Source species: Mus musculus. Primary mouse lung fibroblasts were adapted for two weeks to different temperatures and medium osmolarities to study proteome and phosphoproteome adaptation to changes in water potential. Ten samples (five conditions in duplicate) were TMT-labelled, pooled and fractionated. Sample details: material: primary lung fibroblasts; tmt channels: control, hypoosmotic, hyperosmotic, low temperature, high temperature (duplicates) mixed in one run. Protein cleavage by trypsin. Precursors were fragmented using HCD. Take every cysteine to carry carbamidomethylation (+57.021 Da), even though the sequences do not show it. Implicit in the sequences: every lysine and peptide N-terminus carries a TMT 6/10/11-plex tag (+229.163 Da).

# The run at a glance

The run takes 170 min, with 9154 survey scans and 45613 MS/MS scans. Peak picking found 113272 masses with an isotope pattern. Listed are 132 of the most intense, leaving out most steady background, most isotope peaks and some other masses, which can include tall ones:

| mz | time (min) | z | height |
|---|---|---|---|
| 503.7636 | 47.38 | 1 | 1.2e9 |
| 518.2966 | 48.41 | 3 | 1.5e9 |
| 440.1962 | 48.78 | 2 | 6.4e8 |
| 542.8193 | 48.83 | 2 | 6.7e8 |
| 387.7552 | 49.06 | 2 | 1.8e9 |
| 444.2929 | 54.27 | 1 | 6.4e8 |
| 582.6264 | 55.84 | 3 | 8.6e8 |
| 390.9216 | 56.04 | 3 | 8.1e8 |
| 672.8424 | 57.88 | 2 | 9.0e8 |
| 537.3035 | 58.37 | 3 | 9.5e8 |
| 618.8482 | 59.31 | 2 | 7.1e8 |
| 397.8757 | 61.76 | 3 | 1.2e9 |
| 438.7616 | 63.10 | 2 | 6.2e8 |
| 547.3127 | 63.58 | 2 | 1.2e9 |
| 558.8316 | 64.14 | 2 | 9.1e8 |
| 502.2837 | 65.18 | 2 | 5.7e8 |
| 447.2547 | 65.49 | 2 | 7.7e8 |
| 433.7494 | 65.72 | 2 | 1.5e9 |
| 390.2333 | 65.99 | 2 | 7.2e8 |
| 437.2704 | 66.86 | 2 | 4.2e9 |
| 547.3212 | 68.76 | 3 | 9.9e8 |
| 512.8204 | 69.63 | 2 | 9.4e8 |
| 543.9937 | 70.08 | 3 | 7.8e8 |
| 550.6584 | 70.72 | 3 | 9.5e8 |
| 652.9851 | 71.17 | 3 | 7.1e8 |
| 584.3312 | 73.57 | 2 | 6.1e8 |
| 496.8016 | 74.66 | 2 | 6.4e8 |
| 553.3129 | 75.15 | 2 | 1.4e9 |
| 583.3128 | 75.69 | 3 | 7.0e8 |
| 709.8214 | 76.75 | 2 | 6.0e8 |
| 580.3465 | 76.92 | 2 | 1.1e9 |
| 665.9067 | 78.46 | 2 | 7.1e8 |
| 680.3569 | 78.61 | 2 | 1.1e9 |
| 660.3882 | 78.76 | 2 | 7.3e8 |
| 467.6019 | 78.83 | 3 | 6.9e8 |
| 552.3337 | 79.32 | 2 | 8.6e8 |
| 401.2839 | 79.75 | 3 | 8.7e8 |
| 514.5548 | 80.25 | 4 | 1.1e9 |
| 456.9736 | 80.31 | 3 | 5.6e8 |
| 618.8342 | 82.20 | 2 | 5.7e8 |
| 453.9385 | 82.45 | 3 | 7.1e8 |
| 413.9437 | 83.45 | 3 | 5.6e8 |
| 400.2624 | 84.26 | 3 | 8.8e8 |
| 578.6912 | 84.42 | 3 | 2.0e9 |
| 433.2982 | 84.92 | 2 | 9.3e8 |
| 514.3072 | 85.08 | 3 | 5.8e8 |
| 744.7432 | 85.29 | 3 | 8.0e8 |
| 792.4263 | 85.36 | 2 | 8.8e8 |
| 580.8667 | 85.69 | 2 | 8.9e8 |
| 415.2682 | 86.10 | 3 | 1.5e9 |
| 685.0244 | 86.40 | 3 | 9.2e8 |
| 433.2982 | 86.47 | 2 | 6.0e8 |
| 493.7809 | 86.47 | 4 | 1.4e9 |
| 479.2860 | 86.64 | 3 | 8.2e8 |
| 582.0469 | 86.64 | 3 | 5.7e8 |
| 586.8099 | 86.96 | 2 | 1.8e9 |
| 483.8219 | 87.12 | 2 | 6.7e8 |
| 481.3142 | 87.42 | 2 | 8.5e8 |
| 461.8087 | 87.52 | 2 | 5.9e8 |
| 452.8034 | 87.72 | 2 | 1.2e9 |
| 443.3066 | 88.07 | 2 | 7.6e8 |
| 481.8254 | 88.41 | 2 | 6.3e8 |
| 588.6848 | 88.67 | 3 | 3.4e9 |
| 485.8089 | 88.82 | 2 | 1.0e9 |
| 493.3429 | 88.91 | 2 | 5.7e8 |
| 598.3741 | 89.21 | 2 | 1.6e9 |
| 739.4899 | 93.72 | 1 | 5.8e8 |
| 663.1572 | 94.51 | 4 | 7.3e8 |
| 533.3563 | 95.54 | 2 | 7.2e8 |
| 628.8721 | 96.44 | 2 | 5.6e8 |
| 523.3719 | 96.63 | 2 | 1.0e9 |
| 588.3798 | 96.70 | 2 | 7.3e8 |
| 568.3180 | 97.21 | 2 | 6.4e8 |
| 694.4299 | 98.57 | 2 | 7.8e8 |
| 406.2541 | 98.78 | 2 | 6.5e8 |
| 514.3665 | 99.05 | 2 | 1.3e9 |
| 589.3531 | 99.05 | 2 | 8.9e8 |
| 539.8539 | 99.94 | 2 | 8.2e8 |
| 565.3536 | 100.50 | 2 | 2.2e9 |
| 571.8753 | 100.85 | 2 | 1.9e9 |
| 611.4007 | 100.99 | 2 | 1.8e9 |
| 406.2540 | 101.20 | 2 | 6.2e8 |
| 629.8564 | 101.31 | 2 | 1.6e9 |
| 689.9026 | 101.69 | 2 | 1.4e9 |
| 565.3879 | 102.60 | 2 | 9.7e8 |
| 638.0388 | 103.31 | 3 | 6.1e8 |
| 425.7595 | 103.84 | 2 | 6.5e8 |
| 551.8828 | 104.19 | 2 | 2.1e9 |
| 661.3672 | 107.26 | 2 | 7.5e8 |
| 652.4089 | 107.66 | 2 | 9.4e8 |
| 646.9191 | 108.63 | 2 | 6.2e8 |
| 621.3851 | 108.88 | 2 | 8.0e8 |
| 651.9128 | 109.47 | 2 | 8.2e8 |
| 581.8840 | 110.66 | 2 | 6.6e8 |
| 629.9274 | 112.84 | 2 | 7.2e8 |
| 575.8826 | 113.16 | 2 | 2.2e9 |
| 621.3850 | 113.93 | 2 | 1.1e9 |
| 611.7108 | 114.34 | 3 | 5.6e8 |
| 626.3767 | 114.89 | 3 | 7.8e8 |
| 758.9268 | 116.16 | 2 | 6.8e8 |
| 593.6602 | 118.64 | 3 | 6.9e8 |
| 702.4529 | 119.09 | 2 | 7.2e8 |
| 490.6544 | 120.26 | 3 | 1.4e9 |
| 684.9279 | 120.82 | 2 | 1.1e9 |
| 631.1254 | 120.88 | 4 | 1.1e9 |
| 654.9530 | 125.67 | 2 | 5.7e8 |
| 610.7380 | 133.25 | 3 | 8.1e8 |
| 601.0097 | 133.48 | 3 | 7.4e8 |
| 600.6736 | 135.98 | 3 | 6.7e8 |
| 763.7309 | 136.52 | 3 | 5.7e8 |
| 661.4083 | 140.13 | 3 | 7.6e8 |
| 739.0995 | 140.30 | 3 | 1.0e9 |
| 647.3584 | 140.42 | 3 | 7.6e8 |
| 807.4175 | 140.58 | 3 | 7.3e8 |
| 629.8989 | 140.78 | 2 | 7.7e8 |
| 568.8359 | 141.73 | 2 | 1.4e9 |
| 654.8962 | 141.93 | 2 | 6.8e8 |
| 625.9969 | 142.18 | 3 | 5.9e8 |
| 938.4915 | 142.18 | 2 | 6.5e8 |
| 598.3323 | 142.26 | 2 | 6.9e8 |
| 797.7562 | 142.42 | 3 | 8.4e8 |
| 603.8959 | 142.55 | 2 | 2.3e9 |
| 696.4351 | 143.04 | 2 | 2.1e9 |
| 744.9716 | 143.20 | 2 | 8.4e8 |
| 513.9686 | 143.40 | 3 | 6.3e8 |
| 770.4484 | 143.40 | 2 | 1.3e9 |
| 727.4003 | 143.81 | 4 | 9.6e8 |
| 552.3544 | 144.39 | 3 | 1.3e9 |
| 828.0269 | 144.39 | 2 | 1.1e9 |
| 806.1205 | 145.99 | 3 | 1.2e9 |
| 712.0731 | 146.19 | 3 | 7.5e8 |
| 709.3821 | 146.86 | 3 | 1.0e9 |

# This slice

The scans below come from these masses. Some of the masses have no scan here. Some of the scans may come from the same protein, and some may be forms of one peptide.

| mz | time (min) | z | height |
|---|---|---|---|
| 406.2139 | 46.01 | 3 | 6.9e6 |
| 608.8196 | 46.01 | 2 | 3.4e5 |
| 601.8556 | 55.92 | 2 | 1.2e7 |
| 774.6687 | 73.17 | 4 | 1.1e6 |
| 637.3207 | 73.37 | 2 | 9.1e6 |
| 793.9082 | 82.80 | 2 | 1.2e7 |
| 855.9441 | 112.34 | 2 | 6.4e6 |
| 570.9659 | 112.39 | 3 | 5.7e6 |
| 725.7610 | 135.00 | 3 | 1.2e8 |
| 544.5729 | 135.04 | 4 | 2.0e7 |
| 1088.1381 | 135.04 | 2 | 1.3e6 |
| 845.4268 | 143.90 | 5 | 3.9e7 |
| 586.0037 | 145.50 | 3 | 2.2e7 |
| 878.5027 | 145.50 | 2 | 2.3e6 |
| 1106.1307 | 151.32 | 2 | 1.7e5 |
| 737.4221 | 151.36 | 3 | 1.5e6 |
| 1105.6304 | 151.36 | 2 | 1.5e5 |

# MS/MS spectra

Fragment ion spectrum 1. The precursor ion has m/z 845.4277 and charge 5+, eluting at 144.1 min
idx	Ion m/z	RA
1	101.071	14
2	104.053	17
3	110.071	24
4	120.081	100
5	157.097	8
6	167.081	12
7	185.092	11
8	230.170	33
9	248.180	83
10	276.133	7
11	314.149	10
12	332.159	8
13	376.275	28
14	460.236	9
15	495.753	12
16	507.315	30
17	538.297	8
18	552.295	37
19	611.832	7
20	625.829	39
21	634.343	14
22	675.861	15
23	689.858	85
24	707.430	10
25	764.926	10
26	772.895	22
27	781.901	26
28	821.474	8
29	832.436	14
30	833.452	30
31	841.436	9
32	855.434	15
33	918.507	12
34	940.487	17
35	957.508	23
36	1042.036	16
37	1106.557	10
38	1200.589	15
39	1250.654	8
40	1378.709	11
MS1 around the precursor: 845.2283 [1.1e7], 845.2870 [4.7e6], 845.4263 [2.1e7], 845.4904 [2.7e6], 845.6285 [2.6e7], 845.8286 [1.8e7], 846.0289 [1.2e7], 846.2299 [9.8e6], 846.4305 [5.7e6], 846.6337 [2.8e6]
Interpretation: unknown

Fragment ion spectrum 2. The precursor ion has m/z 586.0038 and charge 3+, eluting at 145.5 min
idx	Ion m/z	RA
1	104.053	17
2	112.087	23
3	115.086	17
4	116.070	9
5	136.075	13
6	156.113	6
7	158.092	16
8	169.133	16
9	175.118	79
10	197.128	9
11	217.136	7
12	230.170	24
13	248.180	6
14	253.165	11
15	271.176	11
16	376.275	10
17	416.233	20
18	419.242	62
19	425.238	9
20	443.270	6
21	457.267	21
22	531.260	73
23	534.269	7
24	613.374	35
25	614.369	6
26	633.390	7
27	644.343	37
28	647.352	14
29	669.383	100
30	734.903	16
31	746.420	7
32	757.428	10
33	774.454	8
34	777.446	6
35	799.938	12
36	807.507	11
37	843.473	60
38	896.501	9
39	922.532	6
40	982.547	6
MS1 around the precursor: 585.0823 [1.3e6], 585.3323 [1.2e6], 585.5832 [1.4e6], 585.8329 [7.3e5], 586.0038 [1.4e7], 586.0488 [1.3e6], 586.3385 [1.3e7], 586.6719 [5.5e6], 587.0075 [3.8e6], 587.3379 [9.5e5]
Interpretation: ADDLLRPVLDMLR
Probability: 0.99
Peak identities: y1 = 175.118, y3 = 419.242, y4 = 534.269, y5 = 647.352, y6 = 746.420, y7 = 843.473, y10++ = 613.374, b2 = 416.233, b3 = 531.260, b4 = 644.343, b5 = 757.428, b6++ = 457.267, b10++ = 669.383, b11++ = 734.903, y1-NH3 = 158.092, y2-NH3 = 271.176, y8-NH3 = 982.547, b6-NH3 = 896.501, int PV-CO = 169.133, int PV = 197.128, int PVLD = 425.238, immonium M = 104.053, immonium R-NH3 = 112.087, cleaved tag = 230.170

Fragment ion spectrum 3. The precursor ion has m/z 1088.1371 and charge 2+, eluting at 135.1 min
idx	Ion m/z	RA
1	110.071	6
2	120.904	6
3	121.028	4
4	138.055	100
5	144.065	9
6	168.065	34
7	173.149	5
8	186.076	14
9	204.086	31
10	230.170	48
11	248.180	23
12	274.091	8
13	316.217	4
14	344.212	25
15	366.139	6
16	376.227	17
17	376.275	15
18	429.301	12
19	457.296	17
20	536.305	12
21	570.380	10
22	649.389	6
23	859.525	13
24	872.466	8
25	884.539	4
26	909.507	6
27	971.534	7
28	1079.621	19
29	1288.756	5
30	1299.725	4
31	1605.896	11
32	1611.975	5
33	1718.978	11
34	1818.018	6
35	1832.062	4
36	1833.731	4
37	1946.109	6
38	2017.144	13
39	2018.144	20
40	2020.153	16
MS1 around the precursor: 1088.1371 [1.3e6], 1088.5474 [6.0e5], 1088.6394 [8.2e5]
Interpretation: NILGGTVFREPIICK
Probability: 0.99
Peak identities: y1 = 376.275, y2 = 536.305, y3 = 649.389, y5 = 859.525, y12 = 1605.896, y13 = 1718.978, y14 = 1832.062, b1 = 344.212, b2 = 457.296, b3 = 570.380, b7 = 884.539, y6-NH3 = 971.534, b10-NH3 = 1299.725, a1 = 316.217, a2 = 429.301, precursor-NH3++ = 1079.621, cleaved tag = 230.170

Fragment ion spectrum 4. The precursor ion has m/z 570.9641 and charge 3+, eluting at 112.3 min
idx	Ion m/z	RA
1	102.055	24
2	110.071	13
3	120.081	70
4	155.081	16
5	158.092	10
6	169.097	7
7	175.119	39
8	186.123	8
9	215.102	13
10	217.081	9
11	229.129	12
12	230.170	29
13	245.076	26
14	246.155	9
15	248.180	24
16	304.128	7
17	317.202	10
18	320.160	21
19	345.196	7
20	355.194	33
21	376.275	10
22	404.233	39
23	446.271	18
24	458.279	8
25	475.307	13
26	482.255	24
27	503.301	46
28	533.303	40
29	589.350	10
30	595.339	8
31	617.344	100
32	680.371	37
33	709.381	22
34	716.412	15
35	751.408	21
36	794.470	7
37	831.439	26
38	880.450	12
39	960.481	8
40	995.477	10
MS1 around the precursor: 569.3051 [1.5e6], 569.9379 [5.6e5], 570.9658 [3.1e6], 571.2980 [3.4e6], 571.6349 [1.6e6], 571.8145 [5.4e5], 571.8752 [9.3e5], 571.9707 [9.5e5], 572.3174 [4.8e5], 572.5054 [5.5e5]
Interpretation: SSVNVDEAFSSLAR
Probability: 0.99
Peak identities: y1 = 175.119, y2 = 246.155, y4 = 446.271, y5 = 533.303, y6 = 680.371, y7 = 751.408, y8 = 880.450, y9 = 995.477, b1 = 317.202, b2 = 404.233, b3 = 503.301, b4 = 617.344, b5 = 716.412, b6 = 831.439, b7 = 960.481, y1-NH3 = 158.092, y2-NH3 = 229.129, a3 = 475.307, a4 = 589.350, int VD = 215.102, int DE-CO = 217.081, int DE = 245.076, immonium E = 102.055, immonium F = 120.081, cleaved tag = 230.170

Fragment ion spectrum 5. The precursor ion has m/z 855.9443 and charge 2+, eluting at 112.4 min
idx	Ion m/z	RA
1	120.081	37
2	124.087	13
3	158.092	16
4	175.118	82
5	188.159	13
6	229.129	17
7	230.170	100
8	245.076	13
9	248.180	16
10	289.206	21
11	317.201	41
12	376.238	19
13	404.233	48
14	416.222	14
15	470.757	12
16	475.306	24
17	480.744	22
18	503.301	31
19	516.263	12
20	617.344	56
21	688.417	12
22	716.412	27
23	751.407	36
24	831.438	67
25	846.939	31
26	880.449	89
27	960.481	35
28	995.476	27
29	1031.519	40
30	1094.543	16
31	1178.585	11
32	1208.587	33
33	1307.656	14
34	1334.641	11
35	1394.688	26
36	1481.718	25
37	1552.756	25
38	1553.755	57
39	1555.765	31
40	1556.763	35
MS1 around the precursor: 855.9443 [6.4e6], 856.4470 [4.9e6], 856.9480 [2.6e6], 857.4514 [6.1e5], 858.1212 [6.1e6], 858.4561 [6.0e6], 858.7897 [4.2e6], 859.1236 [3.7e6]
The same neutral mass as scan 4, at another charge and at about the same time. Shared peaks include scan 4's b4, b5, b6, b7, y1, y7, y8 and y9.
Interpretation: SSVNVDEAFSSLAR
Probability: 0.99
Peak identities: y1 = 175.118, y7 = 751.407, y8 = 880.449, y9 = 995.476, y10 = 1094.543, y11 = 1208.587, y12 = 1307.656, y13 = 1394.688, b1 = 317.201, b2 = 404.233, b3 = 503.301, b4 = 617.344, b5 = 716.412, b6 = 831.438, b7 = 960.481, b8 = 1031.519, b9 = 1178.585, y1-NH3 = 158.092, y2-NH3 = 229.129, b11-H2O = 1334.641, a1 = 289.206, a2 = 376.238, a3 = 475.306, a5 = 688.417, precursor-H2O++ = 846.939, int DE = 245.076, immonium F = 120.081, cleaved tag = 230.170

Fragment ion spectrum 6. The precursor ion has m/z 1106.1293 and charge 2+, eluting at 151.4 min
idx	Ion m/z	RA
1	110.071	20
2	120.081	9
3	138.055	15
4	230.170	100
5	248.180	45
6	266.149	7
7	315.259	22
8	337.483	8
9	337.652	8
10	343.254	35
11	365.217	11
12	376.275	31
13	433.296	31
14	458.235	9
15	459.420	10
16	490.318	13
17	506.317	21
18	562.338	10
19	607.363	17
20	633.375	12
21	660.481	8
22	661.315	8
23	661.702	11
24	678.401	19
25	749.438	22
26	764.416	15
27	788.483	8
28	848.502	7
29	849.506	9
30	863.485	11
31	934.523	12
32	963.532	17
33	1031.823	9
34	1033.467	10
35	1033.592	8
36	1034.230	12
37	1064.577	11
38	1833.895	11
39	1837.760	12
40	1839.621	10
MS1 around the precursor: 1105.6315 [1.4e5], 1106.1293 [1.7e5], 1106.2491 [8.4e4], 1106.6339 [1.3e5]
Interpretation: LYTAAVDTIVAVMAEGK as its M+1 isotope
Probability: 0.99
Peak identities: y1 = 376.275, y2 = 433.296, y3 = 562.338, y4 = 633.375, y5 = 764.416, y6 = 863.485, y7 = 934.523, y8 = 1033.592, b1 = 343.254, b2 = 506.317, b3 = 607.363, b4 = 678.401, b5 = 749.438, b6 = 848.502, b7 = 963.532, b8 = 1064.577, a1 = 315.259, cleaved tag = 230.170, b6 isotope = 849.506

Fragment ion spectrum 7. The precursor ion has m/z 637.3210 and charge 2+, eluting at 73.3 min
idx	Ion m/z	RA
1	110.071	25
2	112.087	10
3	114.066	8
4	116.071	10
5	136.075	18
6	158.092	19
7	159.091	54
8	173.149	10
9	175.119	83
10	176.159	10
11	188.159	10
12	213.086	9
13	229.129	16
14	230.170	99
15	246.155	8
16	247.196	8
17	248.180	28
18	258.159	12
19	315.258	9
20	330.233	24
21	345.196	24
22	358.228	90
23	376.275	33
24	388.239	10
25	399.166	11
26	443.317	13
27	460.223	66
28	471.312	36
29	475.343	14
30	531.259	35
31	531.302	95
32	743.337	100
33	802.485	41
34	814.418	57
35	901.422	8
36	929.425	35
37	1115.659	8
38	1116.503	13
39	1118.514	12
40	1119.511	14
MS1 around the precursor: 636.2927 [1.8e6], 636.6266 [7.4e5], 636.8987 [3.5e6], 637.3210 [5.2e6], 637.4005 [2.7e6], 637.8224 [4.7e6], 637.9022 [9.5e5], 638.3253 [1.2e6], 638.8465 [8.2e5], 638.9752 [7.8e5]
Interpretation: DDAPDWVAR
Probability: 0.99
Peak identities: y1 = 175.119, y2 = 246.155, y4 = 531.302, y7 = 814.418, b1 = 345.196, b2 = 460.223, b3 = 531.259, b5 = 743.337, b6 = 929.425, y1-NH3 = 158.092, y2-NH3 = 229.129, a6 = 901.422, int PD = 213.086, int PDW = 399.166, immonium R-NH3 = 112.087, immonium W = 159.091, cleaved tag = 230.170

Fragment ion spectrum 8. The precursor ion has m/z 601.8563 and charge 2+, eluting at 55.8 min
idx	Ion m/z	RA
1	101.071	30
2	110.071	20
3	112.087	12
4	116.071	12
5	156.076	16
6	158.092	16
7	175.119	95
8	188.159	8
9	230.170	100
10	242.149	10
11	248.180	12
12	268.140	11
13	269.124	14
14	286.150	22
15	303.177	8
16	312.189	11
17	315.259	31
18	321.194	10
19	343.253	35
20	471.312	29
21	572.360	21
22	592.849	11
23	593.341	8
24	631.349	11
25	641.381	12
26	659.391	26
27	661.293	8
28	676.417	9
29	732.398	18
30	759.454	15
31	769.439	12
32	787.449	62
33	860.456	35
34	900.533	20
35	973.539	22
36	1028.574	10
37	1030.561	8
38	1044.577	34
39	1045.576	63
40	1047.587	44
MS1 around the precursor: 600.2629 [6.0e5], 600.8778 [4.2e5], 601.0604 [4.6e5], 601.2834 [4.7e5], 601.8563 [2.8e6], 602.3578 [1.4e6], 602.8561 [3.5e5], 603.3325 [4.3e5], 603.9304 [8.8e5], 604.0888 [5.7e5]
Interpretation: LQTSQLQR
Probability: 0.99
Peak identities: y1 = 175.119, y2 = 303.177, y5 = 631.349, y6 = 732.398, y7 = 860.456, b1 = 343.253, b2 = 471.312, b3 = 572.360, b4 = 659.391, b5 = 787.449, b6 = 900.533, y1-NH3 = 158.092, y2-NH3 = 286.150, b4-H2O = 641.381, b5-H2O = 769.439, a1 = 315.259, a5 = 759.454, precursor-H2O++ = 592.849, precursor-NH3++ = 593.341, int QL = 242.149, immonium Q = 101.071, immonium R-NH3 = 112.087, cleaved tag = 230.170

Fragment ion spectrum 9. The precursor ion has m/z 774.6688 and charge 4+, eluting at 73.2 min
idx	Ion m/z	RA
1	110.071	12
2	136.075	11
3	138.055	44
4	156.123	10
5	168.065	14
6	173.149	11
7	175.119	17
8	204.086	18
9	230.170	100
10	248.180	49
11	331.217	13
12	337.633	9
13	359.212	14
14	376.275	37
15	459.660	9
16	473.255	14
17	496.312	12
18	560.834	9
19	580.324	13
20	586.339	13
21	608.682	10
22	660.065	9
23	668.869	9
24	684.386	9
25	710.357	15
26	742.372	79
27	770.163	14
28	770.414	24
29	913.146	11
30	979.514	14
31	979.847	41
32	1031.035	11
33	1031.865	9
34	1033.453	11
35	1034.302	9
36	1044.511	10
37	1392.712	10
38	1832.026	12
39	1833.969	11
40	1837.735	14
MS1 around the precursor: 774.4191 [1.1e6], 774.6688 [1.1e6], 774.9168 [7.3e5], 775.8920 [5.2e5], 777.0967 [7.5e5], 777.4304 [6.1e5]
Interpretation: ENINSQEVEKESEEKEEK as its M+1 isotope
Probability: 0.90
Peak identities: y1 = 376.275, y4++ = 496.312, y5++ = 560.834, y7++ = 668.869, y11+++ = 684.386, b1 = 359.212, b2 = 473.255, b3 = 586.339, b7 = 1044.511, precursor-NH3++++ = 770.163, cleaved tag = 230.170, precursor-NH3++++ isotope = 770.414

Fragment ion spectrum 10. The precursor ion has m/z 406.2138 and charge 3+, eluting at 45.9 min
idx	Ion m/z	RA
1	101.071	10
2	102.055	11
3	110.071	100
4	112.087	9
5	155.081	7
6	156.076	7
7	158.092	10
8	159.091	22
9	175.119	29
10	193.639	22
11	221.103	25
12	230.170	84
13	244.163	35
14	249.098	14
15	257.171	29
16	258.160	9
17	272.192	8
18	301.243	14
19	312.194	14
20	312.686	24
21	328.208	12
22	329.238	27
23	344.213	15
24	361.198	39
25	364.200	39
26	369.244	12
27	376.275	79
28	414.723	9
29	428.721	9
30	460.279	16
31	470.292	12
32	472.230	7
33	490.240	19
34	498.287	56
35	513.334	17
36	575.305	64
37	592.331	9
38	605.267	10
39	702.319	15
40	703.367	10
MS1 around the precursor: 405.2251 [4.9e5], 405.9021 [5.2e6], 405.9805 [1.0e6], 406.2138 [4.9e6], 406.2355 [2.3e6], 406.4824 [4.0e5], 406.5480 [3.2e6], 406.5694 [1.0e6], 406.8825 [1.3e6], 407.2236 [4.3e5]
Interpretation: REPDEWR
Probability: 0.99
Peak identities: y1 = 175.119, y2 = 361.198, y3 = 490.240, y4 = 605.267, y5 = 702.319, b1++ = 193.639, b2++ = 258.160, b4++ = 364.200, b5++ = 428.721, y1-NH3 = 158.092, y3-H2O = 472.230, b2-NH3 = 498.287, immonium E = 102.055, immonium R-NH3 = 112.087, immonium W = 159.091, cleaved tag = 230.170

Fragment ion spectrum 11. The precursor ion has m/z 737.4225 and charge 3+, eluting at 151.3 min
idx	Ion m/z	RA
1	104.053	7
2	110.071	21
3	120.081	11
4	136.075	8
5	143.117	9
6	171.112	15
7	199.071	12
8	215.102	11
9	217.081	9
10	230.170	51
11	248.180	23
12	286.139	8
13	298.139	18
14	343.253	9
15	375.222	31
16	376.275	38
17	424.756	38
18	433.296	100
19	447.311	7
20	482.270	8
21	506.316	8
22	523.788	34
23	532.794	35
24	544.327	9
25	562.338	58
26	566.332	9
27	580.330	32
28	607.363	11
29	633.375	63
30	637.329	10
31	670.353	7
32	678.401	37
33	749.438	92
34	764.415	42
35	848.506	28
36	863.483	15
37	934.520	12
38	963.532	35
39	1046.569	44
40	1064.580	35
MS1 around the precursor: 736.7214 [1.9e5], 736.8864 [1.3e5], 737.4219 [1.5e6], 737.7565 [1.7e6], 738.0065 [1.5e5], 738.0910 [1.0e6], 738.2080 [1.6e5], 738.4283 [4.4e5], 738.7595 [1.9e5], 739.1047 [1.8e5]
Interpretation: LYTAAVDTIVAVMAEGK
Probability: 0.99
Peak identities: y1 = 376.275, y2 = 433.296, y3 = 562.338, y4 = 633.375, y5 = 764.415, y6 = 863.483, y7 = 934.520, b1 = 343.253, b2 = 506.316, b3 = 607.363, b4 = 678.401, b5 = 749.438, b6 = 848.506, b7 = 963.532, b8 = 1064.580, y3-H2O = 544.327, b8-H2O = 1046.569, int AV-CO = 143.117, int AV = 171.112, int DT-H2O = 199.071, int VD = 215.102, int DT = 217.081, int AVD = 286.139, immonium M = 104.053, immonium Y = 136.075, cleaved tag = 230.170

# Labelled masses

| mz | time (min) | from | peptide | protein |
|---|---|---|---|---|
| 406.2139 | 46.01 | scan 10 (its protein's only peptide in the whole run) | REPDEWR | Use1 (rests on one peptide) |
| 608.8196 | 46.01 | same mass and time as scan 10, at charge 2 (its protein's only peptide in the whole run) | REPDEWR | Use1 (rests on one peptide) |
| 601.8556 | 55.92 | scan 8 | LQTSQLQR | Trappc13 |
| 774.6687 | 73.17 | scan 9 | ENINSQEVEKESEEKEEK as its M+1 isotope | Pnn |
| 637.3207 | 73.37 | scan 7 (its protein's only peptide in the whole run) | DDAPDWVAR | Ppat (rests on one peptide) |
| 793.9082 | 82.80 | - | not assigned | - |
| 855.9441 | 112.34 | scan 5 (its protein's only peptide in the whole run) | SSVNVDEAFSSLAR | Rab13 (rests on one peptide) |
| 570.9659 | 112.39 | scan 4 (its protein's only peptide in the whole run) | SSVNVDEAFSSLAR | Rab13 (rests on one peptide) |
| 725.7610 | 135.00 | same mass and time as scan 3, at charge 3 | NILGGTVFREPIICK | Idh2 |
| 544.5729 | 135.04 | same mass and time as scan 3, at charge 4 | NILGGTVFREPIICK | Idh2 |
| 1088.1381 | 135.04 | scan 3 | NILGGTVFREPIICK | Idh2 |
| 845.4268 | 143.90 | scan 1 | not assigned | - |
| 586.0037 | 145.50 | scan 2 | ADDLLRPVLDMLR | Akap17a |
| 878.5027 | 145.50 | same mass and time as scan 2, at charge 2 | ADDLLRPVLDMLR | Akap17a |
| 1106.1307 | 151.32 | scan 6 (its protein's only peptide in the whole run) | LYTAAVDTIVAVMAEGK as its M+1 isotope | Mcts2 (rests on one peptide) |
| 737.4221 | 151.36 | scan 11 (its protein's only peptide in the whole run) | LYTAAVDTIVAVMAEGK | Mcts2 (rests on one peptide) |
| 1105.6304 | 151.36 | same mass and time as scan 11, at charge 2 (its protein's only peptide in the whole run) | LYTAAVDTIVAVMAEGK | Mcts2 (rests on one peptide) |